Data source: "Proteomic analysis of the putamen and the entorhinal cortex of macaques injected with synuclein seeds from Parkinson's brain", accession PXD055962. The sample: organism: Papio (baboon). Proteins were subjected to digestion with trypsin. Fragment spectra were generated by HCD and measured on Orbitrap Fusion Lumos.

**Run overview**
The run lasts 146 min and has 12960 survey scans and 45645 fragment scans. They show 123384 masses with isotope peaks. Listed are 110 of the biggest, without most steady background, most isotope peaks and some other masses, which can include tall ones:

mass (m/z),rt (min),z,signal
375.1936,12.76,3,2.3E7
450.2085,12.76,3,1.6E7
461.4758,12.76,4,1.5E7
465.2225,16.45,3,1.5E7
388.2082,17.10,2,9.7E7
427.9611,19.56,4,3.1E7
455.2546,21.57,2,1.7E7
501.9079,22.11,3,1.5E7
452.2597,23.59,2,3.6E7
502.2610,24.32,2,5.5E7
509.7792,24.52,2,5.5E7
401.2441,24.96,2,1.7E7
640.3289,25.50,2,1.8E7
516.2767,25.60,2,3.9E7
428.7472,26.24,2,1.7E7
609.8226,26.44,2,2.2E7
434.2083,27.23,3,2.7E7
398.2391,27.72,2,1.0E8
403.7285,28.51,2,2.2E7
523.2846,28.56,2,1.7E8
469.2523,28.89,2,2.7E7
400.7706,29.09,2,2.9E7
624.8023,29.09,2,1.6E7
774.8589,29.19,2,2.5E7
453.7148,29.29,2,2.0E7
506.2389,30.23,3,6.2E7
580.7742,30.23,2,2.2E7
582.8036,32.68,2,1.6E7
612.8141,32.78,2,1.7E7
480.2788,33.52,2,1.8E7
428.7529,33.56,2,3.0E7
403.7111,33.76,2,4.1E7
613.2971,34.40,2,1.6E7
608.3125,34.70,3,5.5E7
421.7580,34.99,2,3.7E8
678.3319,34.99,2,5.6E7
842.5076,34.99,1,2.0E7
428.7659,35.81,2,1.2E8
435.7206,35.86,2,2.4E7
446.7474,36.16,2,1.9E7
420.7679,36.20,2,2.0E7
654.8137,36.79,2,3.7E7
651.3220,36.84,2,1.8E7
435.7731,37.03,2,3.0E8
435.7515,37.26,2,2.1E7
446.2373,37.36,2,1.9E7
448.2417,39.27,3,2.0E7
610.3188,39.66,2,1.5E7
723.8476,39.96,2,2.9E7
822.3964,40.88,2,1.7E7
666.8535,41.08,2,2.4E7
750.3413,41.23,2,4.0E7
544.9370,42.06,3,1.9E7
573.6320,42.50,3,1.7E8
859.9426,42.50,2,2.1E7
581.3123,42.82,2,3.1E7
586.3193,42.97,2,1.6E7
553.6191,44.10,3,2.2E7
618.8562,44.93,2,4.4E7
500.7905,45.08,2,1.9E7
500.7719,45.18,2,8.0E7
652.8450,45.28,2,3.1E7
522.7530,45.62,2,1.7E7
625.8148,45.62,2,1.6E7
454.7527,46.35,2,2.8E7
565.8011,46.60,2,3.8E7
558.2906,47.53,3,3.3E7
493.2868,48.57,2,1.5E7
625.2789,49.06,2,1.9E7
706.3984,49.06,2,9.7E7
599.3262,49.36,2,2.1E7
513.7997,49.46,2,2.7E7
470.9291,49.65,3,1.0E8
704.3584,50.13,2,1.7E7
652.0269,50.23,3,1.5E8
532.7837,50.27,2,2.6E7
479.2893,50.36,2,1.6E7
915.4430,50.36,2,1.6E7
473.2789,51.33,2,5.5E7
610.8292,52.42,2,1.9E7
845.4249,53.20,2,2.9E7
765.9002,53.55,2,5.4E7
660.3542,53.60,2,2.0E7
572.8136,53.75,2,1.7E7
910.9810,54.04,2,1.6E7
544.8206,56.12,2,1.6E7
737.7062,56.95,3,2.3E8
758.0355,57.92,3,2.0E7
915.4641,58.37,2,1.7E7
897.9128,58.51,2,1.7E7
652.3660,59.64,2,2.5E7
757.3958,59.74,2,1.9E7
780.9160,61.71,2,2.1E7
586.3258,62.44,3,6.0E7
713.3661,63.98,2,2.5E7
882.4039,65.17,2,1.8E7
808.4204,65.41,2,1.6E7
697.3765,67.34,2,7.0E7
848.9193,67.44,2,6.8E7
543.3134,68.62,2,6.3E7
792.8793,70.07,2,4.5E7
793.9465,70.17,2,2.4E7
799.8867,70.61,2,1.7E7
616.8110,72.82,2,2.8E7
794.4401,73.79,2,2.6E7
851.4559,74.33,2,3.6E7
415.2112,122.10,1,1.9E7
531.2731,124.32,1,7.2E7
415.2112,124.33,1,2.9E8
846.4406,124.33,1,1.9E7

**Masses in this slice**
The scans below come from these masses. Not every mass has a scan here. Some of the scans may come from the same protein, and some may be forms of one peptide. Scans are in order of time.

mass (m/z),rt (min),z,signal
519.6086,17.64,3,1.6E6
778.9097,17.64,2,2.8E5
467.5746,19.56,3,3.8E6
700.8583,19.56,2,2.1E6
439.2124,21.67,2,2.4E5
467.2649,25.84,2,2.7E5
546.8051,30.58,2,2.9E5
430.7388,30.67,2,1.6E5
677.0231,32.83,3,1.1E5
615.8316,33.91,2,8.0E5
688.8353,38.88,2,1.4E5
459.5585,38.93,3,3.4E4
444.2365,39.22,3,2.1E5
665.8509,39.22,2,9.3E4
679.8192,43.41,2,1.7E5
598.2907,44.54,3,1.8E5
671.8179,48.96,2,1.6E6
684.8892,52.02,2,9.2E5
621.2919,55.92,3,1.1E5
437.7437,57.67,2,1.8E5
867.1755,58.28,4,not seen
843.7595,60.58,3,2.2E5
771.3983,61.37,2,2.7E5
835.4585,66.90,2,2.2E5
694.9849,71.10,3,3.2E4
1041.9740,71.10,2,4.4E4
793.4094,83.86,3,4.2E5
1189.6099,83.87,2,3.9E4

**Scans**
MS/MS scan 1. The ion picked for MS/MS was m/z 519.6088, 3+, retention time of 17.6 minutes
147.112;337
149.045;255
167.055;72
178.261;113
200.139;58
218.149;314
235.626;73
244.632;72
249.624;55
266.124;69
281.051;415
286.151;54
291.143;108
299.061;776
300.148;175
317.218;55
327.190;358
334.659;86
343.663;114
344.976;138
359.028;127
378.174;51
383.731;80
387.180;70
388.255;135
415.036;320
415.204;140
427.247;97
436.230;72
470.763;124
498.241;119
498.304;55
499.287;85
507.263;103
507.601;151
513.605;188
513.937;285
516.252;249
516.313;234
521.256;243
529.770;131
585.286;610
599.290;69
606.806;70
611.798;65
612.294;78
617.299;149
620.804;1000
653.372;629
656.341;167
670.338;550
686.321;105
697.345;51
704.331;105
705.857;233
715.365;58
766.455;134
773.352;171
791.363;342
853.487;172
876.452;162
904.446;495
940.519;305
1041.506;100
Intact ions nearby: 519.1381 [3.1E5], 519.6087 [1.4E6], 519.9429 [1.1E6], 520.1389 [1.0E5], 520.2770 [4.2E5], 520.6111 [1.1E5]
Best match: RGSNTTSSLHQAVAK (prob. 0.99)
From: Cytochrome b-c1 complex subunit 2, mitochondrial (UQCRC2, A0A096NHA5, Papio anubis)
Fragment assignments:
147.112 y1
200.139 y2-H2O
218.149 y2
249.624 b5-H2O^2
266.124 int. HQ
300.148 b6-H2O^2
317.218 y3
327.190 y6^2
343.663 b7-H2O^2
383.731 y7^2
387.180 b8-H2O^2
388.255 y4
415.204 b4
427.247 y8^2
436.230 int. HQAV
470.763 y9^2
498.241 b5-H2O
499.287 y5-NH3
513.605 precursor-H2O^3
513.937 precursor-NH3^3
516.252 b5
516.313 y5
521.256 b10^2
585.286 b11^2
599.290 b6-H2O
611.798 b12-H2O^2
612.294 b12-NH3^2
617.299 b6
620.804 b12^2
653.372 y6
670.338 b13^2
686.321 b7-H2O
697.345 b14-NH3^2
704.331 b7
705.857 b14^2
766.455 y7
773.352 b8-H2O
791.363 b8
853.487 y8
876.452 a9
904.446 b9
940.519 y9
1041.506 b10

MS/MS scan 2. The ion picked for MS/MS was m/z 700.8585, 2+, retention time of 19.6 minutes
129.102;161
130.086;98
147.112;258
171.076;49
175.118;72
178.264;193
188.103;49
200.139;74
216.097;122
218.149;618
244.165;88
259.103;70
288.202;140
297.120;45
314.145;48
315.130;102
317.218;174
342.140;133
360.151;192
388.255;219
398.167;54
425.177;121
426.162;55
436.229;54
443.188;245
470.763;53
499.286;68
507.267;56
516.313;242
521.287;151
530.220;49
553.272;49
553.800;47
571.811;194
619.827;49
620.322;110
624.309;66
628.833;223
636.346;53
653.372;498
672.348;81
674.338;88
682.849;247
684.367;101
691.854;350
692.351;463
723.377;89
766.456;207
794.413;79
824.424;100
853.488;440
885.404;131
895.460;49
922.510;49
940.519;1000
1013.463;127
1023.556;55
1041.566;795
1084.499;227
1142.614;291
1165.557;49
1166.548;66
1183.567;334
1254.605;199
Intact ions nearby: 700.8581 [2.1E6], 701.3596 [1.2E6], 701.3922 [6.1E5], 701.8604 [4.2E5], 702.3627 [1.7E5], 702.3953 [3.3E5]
Relative to scan 1, this peptide measures about 156.10 Da lighter. The peaks in common include that scan's y3, y4, y5, y6, y7, y8, y9 and y9^2. Shifted by that mass: scan 1's b4 to 259.103 (b3 here), b5 to 360.151 (b4 here), b10 to 885.404 (b9 here).
Best match: GSNTTSSLHQAVAK (prob. 0.99)
From: Cytochrome b-c1 complex subunit 2, mitochondrial (UQCRC2, A0A096NHA5, Papio anubis)
Fragment assignments:
129.102 y1-H2O
130.086 y1-NH3
147.112 y1
188.103 int. NT-CO
200.139 y2-H2O
216.097 int. NT
218.149 y2
259.103 b3
317.218 y3
342.140 b4-H2O
360.151 b4
388.255 y4
436.229 int. HQAV
443.188 b5-H2O
470.763 y9^2
499.286 y5-NH3
516.313 y5
521.287 y10^2
530.220 b6-H2O
571.811 y11^2
619.827 y12-H2O^2
620.322 y12-NH3^2
628.833 y12^2
636.346 y6-NH3
653.372 y6
672.348 y13^2
691.854 precursor-H2O^2
692.351 precursor-NH3^2
766.456 y7
853.488 y8
885.404 b9
922.510 y9-H2O
940.519 y9
1013.463 b10
1023.556 y10-H2O
1041.566 y10
1084.499 b11
1142.614 y11
1165.557 b12-H2O
1166.548 b12-NH3
1183.567 b12
1254.605 b13

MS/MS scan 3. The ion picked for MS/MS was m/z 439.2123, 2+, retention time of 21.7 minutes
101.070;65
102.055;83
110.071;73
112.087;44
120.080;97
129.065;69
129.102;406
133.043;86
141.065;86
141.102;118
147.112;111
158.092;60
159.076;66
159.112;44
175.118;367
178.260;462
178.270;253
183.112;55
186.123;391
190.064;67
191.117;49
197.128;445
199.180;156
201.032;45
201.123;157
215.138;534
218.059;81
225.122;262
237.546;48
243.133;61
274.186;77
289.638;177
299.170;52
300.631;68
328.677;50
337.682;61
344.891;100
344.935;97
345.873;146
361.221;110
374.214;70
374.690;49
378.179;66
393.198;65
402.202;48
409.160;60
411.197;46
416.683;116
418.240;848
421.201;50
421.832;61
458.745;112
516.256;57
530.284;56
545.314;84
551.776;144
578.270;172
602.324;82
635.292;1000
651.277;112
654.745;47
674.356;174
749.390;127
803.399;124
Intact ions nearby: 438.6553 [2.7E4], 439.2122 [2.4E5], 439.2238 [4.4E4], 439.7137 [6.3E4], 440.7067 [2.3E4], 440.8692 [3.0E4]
Best match: ELGC[Carbamidomethyl]GSVR (prob. 0.99)
From: protein-ribulosamine 3-kinase (FN3KRP, A0A096NTQ1, Papio anubis)
Fragment assignments:
102.055 a1
112.087 R-NH3 immonium
133.043 C(cam) immonium
158.092 y1-NH3
175.118 y1
215.138 a2
225.122 b2-H2O
243.133 b2
274.186 y2
289.638 y5^2
361.221 y3
374.690 y7^2
418.240 y4
578.270 y5
635.292 y6

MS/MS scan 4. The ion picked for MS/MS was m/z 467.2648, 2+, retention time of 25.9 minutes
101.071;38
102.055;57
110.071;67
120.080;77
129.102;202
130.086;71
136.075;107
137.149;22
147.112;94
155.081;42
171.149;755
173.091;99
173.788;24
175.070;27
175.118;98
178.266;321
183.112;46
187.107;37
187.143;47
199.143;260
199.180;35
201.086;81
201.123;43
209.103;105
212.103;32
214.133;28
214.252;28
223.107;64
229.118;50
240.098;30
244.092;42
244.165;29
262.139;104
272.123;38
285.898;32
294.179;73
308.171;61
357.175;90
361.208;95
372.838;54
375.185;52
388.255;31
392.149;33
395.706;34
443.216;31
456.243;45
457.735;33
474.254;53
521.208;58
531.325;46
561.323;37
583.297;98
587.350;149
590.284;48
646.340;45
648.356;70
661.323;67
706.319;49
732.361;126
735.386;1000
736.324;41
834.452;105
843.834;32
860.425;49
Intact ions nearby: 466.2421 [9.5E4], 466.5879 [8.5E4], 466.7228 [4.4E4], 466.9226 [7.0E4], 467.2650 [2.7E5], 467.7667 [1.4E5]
Best match: VVSSSIVDK (prob. 0.99)
From: 26S proteasome regulatory subunit 10B (A0A096NV31, Papio anubis)
Fragment assignments:
129.102 y1-H2O
130.086 y1-NH3
147.112 y1
171.149 a2
175.070 int. SS
183.112 int. SI-H2O
187.107 int. VS
199.143 b2
201.123 int. SI
262.139 y2
361.208 y3
375.185 int. SSSI
561.323 y5
648.356 y6
735.386 y7
834.452 y8

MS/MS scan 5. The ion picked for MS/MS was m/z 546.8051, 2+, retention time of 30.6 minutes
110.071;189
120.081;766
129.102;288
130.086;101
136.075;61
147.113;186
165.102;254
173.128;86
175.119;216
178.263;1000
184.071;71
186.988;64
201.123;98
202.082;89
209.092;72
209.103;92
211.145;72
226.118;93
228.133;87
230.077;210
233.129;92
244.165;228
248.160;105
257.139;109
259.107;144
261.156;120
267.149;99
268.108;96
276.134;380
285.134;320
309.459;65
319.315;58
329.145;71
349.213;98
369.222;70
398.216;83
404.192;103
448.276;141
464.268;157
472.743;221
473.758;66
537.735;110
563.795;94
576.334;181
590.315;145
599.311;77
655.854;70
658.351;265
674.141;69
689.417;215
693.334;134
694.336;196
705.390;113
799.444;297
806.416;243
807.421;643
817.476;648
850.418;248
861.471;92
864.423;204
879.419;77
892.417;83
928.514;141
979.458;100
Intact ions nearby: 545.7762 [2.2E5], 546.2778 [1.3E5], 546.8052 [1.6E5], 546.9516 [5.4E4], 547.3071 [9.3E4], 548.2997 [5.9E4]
Best match: FQQIQTVTK (prob. 0.99)
From: Amino acid transporter (SLC1A2, A0A2I3LZQ5, Papio anubis)
Fragment assignments:
120.081 F immonium
129.102 y1-H2O
130.086 y1-NH3
147.113 y1
248.160 y2
259.107 b2-NH3
276.134 b2
404.192 b3
448.276 y4
464.268 y8-H2O^2
576.334 y5
689.417 y6
817.476 y7
928.514 y8-NH3

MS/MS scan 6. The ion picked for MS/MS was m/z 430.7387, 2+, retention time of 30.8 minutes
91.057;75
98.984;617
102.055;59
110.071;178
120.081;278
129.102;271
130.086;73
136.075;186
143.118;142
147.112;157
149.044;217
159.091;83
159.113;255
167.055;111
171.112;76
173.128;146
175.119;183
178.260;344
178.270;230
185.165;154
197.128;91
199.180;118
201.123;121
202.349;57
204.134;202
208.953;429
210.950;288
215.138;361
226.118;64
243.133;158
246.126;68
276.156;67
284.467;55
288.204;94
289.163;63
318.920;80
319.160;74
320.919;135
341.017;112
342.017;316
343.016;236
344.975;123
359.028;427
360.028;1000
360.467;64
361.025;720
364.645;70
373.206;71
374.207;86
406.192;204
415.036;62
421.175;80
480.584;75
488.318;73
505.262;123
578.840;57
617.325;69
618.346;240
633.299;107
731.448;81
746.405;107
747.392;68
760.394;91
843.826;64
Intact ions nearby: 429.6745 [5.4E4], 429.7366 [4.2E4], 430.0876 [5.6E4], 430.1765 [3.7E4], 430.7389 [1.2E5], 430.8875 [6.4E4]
Best match: LEIVSDGK (prob. 0.90)
From: Glutamate receptor (GRIA1, A0A096NGI9, Papio anubis)
Fragment assignments:
102.055 E immonium
129.102 y1-H2O
130.086 y1-NH3
147.112 y1
204.134 y2
215.138 a2
243.133 b2
319.160 y3
406.192 y4
505.262 y5
618.346 y6
747.392 y7

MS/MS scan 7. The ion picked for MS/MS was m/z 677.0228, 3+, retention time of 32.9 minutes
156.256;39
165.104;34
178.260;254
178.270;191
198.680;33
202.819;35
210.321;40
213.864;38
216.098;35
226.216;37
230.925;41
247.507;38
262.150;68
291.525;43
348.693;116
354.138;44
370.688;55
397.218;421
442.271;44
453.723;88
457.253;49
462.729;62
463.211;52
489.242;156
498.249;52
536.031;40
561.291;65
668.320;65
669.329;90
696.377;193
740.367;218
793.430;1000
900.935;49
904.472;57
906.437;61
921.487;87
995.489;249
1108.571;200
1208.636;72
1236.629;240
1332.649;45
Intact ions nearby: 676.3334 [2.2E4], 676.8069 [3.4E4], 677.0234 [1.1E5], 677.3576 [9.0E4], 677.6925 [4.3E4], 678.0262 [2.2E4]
Best match: ARPAGSEAPSALQPPAAGQPR (prob. 0.90)
From: Serine/threonine-protein kinase 32C (STK32C, A0A096NSV8, Papio anubis)
Fragment assignments:
216.098 int. AGS
348.693 y7^2
370.688 b8^2
397.218 y8^2
453.723 b10-H2O^2
457.253 y4
462.729 b10^2
489.242 b11-H2O^2
498.249 b11^2
669.329 b7
696.377 y7
740.367 b8
793.430 y8
906.437 b10-H2O
921.487 y9
995.489 b11
1108.571 b12
1208.636 a13
1236.629 b13

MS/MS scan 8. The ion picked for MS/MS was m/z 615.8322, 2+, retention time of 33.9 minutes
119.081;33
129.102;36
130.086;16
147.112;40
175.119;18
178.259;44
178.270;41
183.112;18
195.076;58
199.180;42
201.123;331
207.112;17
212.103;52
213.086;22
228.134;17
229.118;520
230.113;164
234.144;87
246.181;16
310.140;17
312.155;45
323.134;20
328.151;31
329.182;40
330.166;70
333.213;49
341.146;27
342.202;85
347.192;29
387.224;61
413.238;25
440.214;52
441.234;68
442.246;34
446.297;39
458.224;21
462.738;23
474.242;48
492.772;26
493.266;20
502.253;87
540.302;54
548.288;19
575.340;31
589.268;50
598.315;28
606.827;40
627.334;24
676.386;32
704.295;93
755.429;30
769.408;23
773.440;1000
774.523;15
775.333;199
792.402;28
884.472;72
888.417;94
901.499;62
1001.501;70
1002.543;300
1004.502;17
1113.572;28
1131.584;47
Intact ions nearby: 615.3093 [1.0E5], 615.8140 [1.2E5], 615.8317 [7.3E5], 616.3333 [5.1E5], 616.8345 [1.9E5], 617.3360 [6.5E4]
Best match: VETQPTELVSK (prob. 0.99)
From: Erythrocyte membrane protein band 4.1 like 2 (EPB41L2, A0A096P067, Papio anubis)
Fragment assignments:
129.102 y1-H2O
130.086 y1-NH3
147.112 y1
201.123 a2
212.103 int. TQ-H2O
229.118 b2
230.113 int. TQ
234.144 y2
310.140 int. PTE-H2O
312.155 b3-H2O
328.151 int. PTE
330.166 b3
333.213 y3
342.202 int. ELV
387.224 y7^2
440.214 b4-H2O
441.234 int. PTEL
442.246 y8-H2O^2
446.297 y4
458.224 b4
492.772 y9-H2O^2
493.266 y9-NH3^2
540.302 int. PTELV
575.340 y5
606.827 precursor-H2O^2
627.334 int. PTELVS
676.386 y6
755.429 y7-H2O
773.440 y7
884.472 y8-NH3
901.499 y8
1002.543 y9
1113.572 y10-H2O
1131.584 y10

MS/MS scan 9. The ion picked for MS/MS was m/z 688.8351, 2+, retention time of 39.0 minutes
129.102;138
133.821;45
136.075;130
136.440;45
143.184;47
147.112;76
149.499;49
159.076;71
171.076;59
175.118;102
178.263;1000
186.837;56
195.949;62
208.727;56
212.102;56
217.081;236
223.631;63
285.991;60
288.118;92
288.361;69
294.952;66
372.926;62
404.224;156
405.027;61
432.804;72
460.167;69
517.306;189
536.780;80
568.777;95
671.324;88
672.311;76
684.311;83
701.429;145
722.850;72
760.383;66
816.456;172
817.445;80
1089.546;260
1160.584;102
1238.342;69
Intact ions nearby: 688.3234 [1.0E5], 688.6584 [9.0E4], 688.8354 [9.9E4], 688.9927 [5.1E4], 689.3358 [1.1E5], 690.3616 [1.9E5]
Best match: TDAGSEDAILQTR (prob. 0.99)
From: Ubiquitin-like-conjugating enzyme ATG3 (A0A096NWY4, Papio anubis)
Fragment assignments:
175.118 y1
217.081 b2
288.118 b3
404.224 y3
517.306 y4
701.429 y6
816.456 y7
1089.546 y10
1160.584 y11

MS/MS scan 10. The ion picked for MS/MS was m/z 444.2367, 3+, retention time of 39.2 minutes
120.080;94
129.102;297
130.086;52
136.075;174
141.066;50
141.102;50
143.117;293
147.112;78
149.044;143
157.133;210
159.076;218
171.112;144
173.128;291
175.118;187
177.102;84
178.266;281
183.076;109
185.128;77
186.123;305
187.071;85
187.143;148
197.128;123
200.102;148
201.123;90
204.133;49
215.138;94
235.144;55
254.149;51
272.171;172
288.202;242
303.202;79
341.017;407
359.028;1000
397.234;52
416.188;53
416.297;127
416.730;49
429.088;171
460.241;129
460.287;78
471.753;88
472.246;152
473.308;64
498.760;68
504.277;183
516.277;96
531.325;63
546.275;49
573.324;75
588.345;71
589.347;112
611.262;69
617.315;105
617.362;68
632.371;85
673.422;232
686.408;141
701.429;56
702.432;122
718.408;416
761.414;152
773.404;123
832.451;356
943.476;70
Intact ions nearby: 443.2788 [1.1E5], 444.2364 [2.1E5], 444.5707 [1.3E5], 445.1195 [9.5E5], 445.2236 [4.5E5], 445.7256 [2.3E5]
Best match: DAIAQAETDLKR (prob. 0.99)
From: Calcium uniporter protein (MCU, A0A096P4Q7, Papio anubis)
Fragment assignments:
159.076 a2
175.118 y1
187.071 b2
416.297 y3
416.730 y7^2
471.753 y8-H2O^2
472.246 y8-NH3^2
516.277 y9^2
531.325 y4
632.371 y5
761.414 y6
832.451 y7
943.476 y8-NH3

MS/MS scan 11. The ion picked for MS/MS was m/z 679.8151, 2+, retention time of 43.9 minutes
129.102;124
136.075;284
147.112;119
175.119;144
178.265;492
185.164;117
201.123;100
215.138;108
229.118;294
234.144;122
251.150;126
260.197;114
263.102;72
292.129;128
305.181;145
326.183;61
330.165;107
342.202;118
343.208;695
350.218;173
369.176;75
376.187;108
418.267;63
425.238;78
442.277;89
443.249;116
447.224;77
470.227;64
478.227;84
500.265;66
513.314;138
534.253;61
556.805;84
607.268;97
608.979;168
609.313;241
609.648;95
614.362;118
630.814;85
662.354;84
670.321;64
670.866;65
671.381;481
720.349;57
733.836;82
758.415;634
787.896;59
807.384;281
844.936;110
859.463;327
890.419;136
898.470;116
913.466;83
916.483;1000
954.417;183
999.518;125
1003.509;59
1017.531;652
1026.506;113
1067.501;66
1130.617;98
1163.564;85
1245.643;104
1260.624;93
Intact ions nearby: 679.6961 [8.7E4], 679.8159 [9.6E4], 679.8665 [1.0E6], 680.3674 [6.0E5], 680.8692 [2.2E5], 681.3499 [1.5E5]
Best match: AGYLM[Oxidation]SLESSER (prob. 0.90)
From: Cytochrome b-c1 complex subunit 2, mitochondrial (UQCRC2, A0A096NHA5, Papio anubis)
Fragment assignments:
136.075 Y immonium
175.119 y1
292.129 b3
478.227 y4
534.253 y9^2
607.268 y5
720.349 y6
807.384 y7
890.419 y8-CH4SO
954.417 y8
1003.509 y9-CH4SO
1067.501 y9
Likely interfering peptide: LDLTGTSGTAVPAR (2+, m/z 679.87): b2 229.118, b3 342.202, y3 343.208, y4 442.277, b4 443.249, y5 513.314, y6 614.362, y7 671.381, y8 758.415, y9 859.463, y10 916.483, y11 1017.531, y12 1130.617, y13 1245.643

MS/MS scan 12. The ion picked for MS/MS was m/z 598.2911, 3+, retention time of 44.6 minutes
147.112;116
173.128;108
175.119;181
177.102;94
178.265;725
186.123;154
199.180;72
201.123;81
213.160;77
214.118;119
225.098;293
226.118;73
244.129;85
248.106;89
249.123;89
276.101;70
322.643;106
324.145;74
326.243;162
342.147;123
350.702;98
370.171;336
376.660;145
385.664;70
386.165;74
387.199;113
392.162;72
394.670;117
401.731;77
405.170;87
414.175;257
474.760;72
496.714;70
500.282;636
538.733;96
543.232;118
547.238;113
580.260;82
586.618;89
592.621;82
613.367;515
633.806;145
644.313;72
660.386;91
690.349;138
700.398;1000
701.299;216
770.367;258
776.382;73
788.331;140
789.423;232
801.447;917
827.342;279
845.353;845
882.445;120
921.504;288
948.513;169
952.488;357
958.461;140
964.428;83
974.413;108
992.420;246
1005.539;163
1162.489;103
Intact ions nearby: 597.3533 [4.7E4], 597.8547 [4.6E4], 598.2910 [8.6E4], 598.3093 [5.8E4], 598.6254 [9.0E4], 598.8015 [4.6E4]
Best match: MAC[Carbamidomethyl]PLQSGFPARTNSR (prob. 0.65)
From: Chromosome 12 open reading frame 56 (C12orf56, A0A096NAT7, Papio anubis), if the peptide is right
Fragment assignments:
175.119 y1
474.760 y8^2
592.621 precursor-NH3^3
701.299 b6
788.331 b7
801.447 y7
827.342 b8-H2O
845.353 b8
948.513 y8
974.413 b9-H2O
992.420 b9
1005.539 y9

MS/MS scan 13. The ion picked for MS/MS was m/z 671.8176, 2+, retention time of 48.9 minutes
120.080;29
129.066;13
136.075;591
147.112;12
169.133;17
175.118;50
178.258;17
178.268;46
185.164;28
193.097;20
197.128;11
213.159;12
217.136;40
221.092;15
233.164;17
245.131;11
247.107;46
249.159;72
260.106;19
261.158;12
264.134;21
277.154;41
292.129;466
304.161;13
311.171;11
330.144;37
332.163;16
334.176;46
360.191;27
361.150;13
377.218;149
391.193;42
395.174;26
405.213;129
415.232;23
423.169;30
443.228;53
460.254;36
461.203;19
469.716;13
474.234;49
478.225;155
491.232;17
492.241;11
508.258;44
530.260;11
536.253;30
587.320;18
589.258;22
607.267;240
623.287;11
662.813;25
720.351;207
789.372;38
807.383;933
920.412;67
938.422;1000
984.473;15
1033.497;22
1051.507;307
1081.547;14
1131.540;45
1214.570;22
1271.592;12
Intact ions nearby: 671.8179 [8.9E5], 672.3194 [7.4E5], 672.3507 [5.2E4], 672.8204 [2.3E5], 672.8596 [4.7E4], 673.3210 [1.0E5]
Compared with scan 11, the neutral mass is about 16.00 Da lighter. Shared peaks include that scan's b3, y1, y4, y5, y6 and y7. Moved by the same mass: that scan's y8 to 938.422, y9 to 1051.507.
Best match: AGYLMSLESSER (prob. 0.99)
From: Cytochrome b-c1 complex subunit 2, mitochondrial (UQCRC2, A0A096NHA5, Papio anubis)
Fragment assignments:
129.066 b2
136.075 Y immonium
175.118 y1
193.097 int. GY-CO
217.136 int. LM-CO
221.092 int. GY
245.131 int. LM
249.159 int. YL-CO
264.134 a3
277.154 int. YL
292.129 b3
304.161 y2
332.163 int. LMS
334.176 int. GYL
377.218 a4
391.193 y3
405.213 b4
461.203 y4-NH3
469.716 y8^2
478.225 y4
508.258 a5
536.253 b5
589.258 y5-H2O
607.267 y5
623.287 b6
662.813 precursor-H2O^2
720.351 y6
789.372 y7-H2O
807.383 y7
920.412 y8-H2O
938.422 y8
1033.497 y9-H2O
1051.507 y9
1214.570 y10
1271.592 y11

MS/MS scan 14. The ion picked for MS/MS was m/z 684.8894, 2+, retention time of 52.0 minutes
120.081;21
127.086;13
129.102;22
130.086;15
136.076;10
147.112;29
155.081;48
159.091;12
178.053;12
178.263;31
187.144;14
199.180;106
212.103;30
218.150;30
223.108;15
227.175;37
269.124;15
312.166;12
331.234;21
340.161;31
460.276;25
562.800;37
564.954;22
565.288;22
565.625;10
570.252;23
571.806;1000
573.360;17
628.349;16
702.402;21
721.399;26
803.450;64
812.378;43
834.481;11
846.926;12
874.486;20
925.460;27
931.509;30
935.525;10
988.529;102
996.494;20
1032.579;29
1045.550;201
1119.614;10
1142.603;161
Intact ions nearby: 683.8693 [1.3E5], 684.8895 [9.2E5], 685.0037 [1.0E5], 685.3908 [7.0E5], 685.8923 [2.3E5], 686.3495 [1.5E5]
Best match: LLPGGGATEIELAK (prob. 0.99)
From: T-complex protein 1 subunit theta (CCT8, A0A2I3MWM2, Papio anubis)
Fragment assignments:
127.086 int. PG-CO
129.102 y1-H2O
130.086 y1-NH3
147.112 y1
155.081 int. PG
199.180 a2
212.103 int. PGG
218.150 y2
227.175 b2
269.124 int. PGGG
331.234 y3
340.161 int. PGGGA
460.276 y4
562.800 y12-H2O^2
571.806 y12^2
573.360 y5
628.349 y13^2
702.402 y6
803.450 y7
874.486 y8
931.509 y9
988.529 y10
1045.550 y11
1142.603 y12

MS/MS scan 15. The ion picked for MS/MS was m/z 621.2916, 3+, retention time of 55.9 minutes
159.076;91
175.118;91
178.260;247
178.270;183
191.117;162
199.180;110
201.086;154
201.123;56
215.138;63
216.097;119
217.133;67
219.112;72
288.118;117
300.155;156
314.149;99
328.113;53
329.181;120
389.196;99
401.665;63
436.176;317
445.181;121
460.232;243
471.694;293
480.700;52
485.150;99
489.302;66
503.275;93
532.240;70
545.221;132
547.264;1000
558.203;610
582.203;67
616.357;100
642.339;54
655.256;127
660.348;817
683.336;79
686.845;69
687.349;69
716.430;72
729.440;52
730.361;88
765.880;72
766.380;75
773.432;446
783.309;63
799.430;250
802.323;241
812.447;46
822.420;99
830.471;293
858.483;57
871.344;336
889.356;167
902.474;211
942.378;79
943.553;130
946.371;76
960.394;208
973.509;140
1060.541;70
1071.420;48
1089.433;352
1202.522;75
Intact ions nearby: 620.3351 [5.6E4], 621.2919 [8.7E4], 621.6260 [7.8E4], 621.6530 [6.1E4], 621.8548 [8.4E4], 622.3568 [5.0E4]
Best match: unidentified

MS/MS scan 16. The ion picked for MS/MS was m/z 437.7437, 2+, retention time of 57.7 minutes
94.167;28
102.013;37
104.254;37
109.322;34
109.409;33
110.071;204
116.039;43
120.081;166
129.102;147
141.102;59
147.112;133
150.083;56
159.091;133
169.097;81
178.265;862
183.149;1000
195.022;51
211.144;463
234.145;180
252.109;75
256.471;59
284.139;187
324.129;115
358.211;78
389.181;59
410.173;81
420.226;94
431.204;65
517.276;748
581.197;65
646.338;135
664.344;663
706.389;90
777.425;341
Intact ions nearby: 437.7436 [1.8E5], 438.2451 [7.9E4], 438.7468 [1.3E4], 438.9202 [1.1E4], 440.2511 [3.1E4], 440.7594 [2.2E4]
Best match: PLFPWSK (prob. 0.99)
From: Serine/threonine-protein kinase 32C (STK32C, A0A096NSV8, Papio anubis)
Fragment assignments:
120.081 F immonium
129.102 y1-H2O
147.112 y1
159.091 W immonium
183.149 a2
211.144 b2
234.145 y2
284.139 int. PW
358.211 b3
420.226 y3
431.204 int. FPW
517.276 y4
646.338 y5-H2O
664.344 y5
777.425 y6

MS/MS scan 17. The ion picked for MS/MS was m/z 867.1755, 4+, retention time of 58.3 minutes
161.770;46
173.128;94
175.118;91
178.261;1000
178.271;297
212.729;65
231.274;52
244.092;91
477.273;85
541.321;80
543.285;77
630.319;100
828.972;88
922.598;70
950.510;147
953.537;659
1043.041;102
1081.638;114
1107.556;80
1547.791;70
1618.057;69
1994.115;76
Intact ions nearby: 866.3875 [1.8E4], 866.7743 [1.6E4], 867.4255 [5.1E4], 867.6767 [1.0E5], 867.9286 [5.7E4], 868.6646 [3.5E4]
Best match: ISENYSDKSDIENADESSSSILKPLISPAAER (prob. 0.90)
From: Anion exchange protein (SLC4A4, A0A8I5NF08, Papio anubis)
Fragment assignments:
173.128 a2
175.118 y1
244.092 int. EN
477.273 y9^2
541.321 y10^2
543.285 y5
630.319 y6
950.510 y18^2
953.537 y9
1043.041 y20^2
1081.638 y10
1107.556 y21^2

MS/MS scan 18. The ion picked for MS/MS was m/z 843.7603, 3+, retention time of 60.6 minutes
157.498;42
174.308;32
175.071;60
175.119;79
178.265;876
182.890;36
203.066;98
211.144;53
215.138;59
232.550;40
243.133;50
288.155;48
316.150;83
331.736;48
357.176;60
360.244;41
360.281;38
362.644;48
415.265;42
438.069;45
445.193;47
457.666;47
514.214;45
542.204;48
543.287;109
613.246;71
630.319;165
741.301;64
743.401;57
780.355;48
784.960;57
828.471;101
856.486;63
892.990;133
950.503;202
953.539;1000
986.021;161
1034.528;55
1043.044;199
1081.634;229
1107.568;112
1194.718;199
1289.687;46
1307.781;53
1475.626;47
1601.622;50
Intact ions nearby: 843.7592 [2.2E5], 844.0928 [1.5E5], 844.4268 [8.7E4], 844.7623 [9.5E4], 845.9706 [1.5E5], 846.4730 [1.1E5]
Relative to scan 17, this peptide measures about 936.41 Da lighter. The peaks in common include that scan's y1, y5, y6, y9, y10, y18^2, y20^2 and y21^2.
Best match: SDIENADESSSSILKPLISPAAER (prob. 0.99)
From: Anion exchange protein (SLC4A4, A0A8I5NF08, Papio anubis)
Fragment assignments:
175.071 a2
175.119 y1
203.066 b2
211.144 int. PL
215.138 int. IE-CO
243.133 int. IE
288.155 a3
316.150 b3
357.176 int. IEN
445.193 b4
542.204 b5-NH3
543.287 y5
613.246 b6-NH3
630.319 y6
743.401 y7
780.355 b15-NH3^2
784.960 y15^2
828.471 y16^2
856.486 y8
892.990 y17^2
950.503 y18^2
953.539 y9
986.021 y19^2
1034.528 y20-NH3^2
1043.044 y20^2
1081.634 y10
1107.568 y21^2
1194.718 y11

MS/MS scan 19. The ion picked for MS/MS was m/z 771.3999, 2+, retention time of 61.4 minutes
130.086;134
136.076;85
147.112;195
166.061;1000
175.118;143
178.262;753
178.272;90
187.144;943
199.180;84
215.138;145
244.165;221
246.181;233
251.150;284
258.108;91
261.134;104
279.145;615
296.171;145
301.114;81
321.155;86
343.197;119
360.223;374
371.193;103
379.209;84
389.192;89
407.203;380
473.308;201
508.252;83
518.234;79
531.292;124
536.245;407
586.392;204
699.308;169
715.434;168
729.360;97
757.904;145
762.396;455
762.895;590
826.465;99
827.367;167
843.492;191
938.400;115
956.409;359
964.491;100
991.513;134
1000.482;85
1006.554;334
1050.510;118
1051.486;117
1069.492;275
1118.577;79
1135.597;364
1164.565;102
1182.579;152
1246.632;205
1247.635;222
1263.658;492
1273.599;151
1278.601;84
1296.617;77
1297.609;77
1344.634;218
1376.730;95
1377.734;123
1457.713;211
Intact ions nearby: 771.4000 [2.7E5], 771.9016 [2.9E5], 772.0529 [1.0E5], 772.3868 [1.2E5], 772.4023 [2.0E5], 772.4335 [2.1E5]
Best match: [Formyl]-HLQEYQELLNVK (prob. 0.90)
From: Glial fibrillary acidic protein (GFAP, A0A2I3MPF3, Papio anubis)
Fragment assignments:
130.086 y1-NH3
136.076 Y immonium
147.112 y1
166.061 b1
246.181 y2
251.150 a2
258.108 int. QE
261.134 b2-H2O
279.145 b2
343.197 y3-NH3
360.223 y3
371.193 int. LQE
379.209 a3
389.192 b3-H2O
407.203 b3
473.308 y4
508.252 a4
518.234 b4-H2O
536.245 b4
586.392 y5
699.308 b5
715.434 y6
762.396 precursor-H2O^2
762.895 precursor-H2O^2 isotope
826.465 y7-NH3
827.367 b6
843.492 y7
938.400 b7-H2O
956.409 b7
1006.554 y8
1051.486 b8-H2O
1069.492 b8
1118.577 y9-NH3
1135.597 y9
1164.565 b9-H2O
1182.579 b9
1246.632 y10-NH3
1247.635 y10-NH3 isotope
1263.658 y10
1278.601 b10-H2O
1296.617 b10
1376.730 y11
1377.734 y11 isotope

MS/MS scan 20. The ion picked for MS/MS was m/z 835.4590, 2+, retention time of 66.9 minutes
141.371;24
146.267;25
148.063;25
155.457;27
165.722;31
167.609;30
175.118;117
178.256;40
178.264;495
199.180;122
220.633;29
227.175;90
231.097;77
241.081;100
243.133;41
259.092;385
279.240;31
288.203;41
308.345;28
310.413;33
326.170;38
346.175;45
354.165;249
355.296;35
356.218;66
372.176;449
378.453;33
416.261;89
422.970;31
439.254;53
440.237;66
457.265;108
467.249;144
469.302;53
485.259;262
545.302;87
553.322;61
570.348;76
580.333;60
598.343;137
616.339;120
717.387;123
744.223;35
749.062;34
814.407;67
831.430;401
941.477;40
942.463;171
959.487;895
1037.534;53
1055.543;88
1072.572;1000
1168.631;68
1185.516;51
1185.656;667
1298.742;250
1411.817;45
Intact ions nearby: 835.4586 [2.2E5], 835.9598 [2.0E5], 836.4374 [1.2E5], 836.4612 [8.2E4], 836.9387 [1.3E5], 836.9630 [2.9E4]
Best match: EELLLLQNTAEQLR (prob. 0.99)
From: Neuronal pentraxin receptor (NPTXR, A0A096NK41, Papio anubis)
Fragment assignments:
175.118 y1
199.180 int. LL-CO
227.175 int. LL
231.097 a2
241.081 b2-H2O
243.133 int. EL
259.092 b2
288.203 y2
354.165 b3-H2O
356.218 int. ELL
372.176 b3
416.261 y3
457.265 a4
467.249 b4-H2O
469.302 int. ELLL
485.259 b4
545.302 y4
570.348 a5
580.333 b5-H2O
598.343 b5
616.339 y5
717.387 y6
814.407 y7-NH3
831.430 y7
941.477 y8-H2O
942.463 y8-NH3
959.487 y8
1055.543 y9-NH3
1072.572 y9
1168.631 y10-NH3
1185.656 y10
1298.742 y11
1411.817 y12

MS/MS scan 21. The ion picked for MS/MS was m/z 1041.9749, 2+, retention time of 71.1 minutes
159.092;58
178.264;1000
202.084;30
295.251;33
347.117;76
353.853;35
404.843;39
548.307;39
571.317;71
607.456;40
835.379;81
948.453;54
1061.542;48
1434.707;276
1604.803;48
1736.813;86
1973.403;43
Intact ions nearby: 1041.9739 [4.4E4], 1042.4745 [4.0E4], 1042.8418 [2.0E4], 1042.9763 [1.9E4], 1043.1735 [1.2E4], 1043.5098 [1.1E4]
Best match: WC[Carbamidomethyl]SNTPFELIATEETER (prob. 0.90)
From: Maturin (A0A2I3MSR4, Papio anubis)
Fragment assignments:
159.092 W immonium
347.117 b2
835.379 y7
948.453 y8
1061.542 y9
1434.707 y12
1736.813 y15

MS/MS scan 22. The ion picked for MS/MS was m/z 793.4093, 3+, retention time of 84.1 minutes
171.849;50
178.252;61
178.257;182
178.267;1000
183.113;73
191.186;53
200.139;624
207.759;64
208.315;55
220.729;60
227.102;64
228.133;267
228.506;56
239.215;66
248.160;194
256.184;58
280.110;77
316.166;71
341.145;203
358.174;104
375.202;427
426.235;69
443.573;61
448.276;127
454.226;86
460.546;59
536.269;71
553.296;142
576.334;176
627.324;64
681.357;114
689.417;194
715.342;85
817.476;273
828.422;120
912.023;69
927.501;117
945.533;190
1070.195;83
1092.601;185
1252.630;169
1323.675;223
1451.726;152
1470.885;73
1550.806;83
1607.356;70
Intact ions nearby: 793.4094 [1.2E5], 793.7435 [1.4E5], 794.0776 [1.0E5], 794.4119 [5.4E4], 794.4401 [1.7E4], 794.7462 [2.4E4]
Relative to scan 5, the neutral mass is about 1285.61 Da heavier. The peaks in common include that scan's y2, y4, y5, y6 and y7.
Best match: NLFPENLVQAC[Carbamidomethyl]FQQIQTVTK (prob. 0.99)
From: Amino acid transporter (SLC1A2, A0A2I3LZQ5, Papio anubis)
Fragment assignments:
200.139 a2
227.102 int. PE
228.133 b2
248.160 y2
341.145 int. PEN
358.174 b3-NH3
375.202 b3
448.276 y4
454.226 int. PENL
553.296 int. PENLV
576.334 y5
681.357 int. PENLVQ
689.417 y6
715.342 b6
817.476 y7
828.422 b7
945.533 y8
1092.601 y9
1252.630 y10
1323.675 y11
1451.726 y12
1550.806 y13

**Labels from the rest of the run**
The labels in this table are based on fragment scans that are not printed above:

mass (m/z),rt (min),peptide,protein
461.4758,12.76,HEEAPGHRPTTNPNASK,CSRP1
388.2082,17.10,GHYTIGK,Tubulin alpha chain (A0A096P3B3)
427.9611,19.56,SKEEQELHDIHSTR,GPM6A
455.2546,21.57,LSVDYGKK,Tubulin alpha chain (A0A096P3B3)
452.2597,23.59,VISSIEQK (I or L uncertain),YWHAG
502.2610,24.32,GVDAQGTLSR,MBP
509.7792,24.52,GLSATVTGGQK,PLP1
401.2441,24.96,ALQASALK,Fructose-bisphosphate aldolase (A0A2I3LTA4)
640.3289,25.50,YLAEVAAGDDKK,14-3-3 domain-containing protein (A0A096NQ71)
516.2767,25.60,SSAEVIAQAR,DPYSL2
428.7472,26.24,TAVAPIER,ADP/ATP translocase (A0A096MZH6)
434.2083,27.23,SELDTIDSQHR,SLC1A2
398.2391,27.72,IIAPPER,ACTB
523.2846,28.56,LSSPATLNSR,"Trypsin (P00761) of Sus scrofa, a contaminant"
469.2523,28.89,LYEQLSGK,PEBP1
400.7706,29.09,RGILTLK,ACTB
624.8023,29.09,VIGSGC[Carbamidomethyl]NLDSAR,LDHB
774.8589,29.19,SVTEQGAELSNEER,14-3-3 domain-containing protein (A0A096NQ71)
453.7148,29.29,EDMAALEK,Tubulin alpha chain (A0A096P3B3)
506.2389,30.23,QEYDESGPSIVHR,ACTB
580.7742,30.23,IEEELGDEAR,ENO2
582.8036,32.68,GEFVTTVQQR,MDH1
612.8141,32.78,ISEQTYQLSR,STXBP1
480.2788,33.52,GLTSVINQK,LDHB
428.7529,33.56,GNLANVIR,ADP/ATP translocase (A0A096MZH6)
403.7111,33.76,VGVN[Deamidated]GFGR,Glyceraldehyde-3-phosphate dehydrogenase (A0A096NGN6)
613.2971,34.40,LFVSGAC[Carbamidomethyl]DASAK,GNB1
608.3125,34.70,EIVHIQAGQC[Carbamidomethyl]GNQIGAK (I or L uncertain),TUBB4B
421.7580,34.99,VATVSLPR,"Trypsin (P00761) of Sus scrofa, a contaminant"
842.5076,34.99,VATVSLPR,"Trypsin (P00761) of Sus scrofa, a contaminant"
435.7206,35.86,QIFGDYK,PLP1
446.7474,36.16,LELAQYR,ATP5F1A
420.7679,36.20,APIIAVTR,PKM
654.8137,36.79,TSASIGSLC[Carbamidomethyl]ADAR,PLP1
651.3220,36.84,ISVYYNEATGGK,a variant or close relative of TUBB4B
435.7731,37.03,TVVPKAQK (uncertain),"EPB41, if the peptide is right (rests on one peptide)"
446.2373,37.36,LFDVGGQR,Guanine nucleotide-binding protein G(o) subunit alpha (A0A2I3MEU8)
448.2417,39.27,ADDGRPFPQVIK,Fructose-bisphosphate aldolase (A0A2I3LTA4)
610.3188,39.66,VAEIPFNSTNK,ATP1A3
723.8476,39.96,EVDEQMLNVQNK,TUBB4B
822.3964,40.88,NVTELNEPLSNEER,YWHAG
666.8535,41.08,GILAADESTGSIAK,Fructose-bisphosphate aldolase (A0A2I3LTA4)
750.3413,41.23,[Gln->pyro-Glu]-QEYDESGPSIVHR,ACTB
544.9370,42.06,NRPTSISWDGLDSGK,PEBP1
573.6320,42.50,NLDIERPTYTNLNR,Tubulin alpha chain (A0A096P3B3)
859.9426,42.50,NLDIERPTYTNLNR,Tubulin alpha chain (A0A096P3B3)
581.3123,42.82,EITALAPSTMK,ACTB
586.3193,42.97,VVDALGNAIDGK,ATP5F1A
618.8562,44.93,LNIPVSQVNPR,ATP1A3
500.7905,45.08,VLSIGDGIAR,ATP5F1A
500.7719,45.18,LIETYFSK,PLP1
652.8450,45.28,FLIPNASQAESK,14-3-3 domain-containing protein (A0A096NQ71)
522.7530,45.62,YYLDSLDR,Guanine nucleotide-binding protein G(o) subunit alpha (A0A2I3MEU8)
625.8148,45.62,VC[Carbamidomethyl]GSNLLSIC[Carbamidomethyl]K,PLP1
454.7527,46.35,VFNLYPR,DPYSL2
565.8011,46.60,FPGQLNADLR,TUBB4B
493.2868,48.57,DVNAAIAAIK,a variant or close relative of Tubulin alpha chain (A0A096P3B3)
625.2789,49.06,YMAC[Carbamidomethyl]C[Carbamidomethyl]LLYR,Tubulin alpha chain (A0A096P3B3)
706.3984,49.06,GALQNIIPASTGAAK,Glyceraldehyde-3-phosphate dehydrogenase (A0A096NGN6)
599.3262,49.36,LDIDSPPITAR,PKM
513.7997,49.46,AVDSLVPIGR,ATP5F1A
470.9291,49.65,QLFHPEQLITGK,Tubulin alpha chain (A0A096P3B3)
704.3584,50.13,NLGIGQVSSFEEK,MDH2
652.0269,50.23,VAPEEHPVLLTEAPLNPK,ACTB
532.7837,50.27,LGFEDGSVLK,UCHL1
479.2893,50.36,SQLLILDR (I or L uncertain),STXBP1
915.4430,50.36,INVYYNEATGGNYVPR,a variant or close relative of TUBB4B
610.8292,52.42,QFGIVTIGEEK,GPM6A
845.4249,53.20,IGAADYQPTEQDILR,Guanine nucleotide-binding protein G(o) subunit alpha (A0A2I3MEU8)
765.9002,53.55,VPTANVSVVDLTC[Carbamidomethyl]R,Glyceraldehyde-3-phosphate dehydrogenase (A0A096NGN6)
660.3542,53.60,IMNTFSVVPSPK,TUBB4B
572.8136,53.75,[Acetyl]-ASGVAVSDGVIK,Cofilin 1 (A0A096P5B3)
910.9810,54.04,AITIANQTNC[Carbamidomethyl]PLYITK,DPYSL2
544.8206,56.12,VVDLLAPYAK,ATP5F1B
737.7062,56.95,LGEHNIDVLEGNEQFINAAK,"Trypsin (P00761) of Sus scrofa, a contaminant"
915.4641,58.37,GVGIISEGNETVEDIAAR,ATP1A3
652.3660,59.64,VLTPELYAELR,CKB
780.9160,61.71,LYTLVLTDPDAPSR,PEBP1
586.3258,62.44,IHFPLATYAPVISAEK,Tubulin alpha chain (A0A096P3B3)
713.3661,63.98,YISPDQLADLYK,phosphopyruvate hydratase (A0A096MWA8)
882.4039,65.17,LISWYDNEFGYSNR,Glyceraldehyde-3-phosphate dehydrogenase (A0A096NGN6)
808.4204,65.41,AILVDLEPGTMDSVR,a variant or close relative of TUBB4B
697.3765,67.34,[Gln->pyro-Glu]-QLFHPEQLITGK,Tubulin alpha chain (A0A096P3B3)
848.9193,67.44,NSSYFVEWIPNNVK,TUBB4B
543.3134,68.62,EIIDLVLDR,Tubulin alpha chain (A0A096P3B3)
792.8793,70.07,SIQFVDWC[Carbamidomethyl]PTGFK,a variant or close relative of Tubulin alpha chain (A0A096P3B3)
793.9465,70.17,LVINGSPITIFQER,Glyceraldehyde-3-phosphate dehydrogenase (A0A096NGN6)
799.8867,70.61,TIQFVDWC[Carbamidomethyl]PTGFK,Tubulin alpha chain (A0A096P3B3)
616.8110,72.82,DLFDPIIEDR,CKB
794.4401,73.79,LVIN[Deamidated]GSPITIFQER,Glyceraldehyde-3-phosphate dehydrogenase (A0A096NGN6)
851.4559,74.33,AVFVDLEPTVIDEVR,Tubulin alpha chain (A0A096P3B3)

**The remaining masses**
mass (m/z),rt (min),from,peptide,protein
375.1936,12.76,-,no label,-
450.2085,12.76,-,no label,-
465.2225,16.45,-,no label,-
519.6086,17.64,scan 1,RGSNTTSSLHQAVAK,UQCRC2
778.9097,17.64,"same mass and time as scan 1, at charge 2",RGSNTTSSLHQAVAK,UQCRC2
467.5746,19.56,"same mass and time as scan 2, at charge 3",GSNTTSSLHQAVAK,UQCRC2
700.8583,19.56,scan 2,GSNTTSSLHQAVAK,UQCRC2
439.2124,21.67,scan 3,ELGC[Carbamidomethyl]GSVR,FN3KRP
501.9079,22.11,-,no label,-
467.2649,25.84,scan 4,VVSSSIVDK,26S proteasome regulatory subunit 10B (A0A096NV31)
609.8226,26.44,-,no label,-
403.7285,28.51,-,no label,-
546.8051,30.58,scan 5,FQQIQTVTK,SLC1A2
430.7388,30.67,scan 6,LEIVSDGK,GRIA1
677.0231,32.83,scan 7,ARPAGSEAPSALQPPAAGQPR,STK32C
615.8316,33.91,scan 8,VETQPTELVSK,EPB41L2
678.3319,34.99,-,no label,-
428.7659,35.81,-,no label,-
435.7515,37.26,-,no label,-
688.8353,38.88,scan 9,TDAGSEDAILQTR,Ubiquitin-like-conjugating enzyme ATG3 (A0A096NWY4)
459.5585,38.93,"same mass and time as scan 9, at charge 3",TDAGSEDAILQTR,Ubiquitin-like-conjugating enzyme ATG3 (A0A096NWY4)
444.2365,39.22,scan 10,DAIAQAETDLKR,MCU
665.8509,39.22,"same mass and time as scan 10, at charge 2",DAIAQAETDLKR,MCU
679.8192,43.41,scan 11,AGYLM[Oxidation]SLESSER,UQCRC2
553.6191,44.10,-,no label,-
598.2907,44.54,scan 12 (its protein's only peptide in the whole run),MAC[Carbamidomethyl]PLQSGFPARTNSR (uncertain),"C12orf56, if the peptide is right (rests on one peptide)"
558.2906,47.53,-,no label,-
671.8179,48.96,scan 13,AGYLMSLESSER,UQCRC2
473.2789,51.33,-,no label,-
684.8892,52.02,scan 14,LLPGGGATEIELAK,CCT8
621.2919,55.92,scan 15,no label,-
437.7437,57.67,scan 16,PLFPWSK,STK32C
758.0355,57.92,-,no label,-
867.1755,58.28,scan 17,ISENYSDKSDIENADESSSSILKPLISPAAER,SLC4A4
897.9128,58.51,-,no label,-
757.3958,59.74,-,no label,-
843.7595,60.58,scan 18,SDIENADESSSSILKPLISPAAER,SLC4A4
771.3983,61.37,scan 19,[Formyl]-HLQEYQELLNVK,GFAP
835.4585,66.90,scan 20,EELLLLQNTAEQLR,NPTXR
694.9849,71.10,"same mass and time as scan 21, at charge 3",WC[Carbamidomethyl]SNTPFELIATEETER,Maturin (A0A2I3MSR4)
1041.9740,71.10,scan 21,WC[Carbamidomethyl]SNTPFELIATEETER,Maturin (A0A2I3MSR4)
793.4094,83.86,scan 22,NLFPENLVQAC[Carbamidomethyl]FQQIQTVTK,SLC1A2
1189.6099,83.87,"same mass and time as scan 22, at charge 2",NLFPENLVQAC[Carbamidomethyl]FQQIQTVTK,SLC1A2
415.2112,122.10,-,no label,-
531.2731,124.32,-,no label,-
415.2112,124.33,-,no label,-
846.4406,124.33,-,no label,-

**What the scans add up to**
- Scans 1, 2, 11 and 13: 3 peptides of Cytochrome b-c1 complex subunit 2, mitochondrial (UQCRC2, A0A096NHA5, Papio anubis). These scans cover residues 301-315 and 380-391 of its 453 residues.
- Scans 5 and 22: 2 peptides of Amino acid transporter (SLC1A2, A0A2I3LZQ5, Papio anubis). These scans cover residues 174-193 of its 574 residues.
- Scans 7 and 16: 2 peptides of Serine/threonine-protein kinase 32C (STK32C, A0A096NSV8, Papio anubis). These scans cover residues 24-44 and 57-63 of its 485 residues.
- Scans 17 and 18: 2 peptides of Anion exchange protein (SLC4A4, A0A8I5NF08, Papio anubis). These scans cover residues 60-91 of its 1126 residues.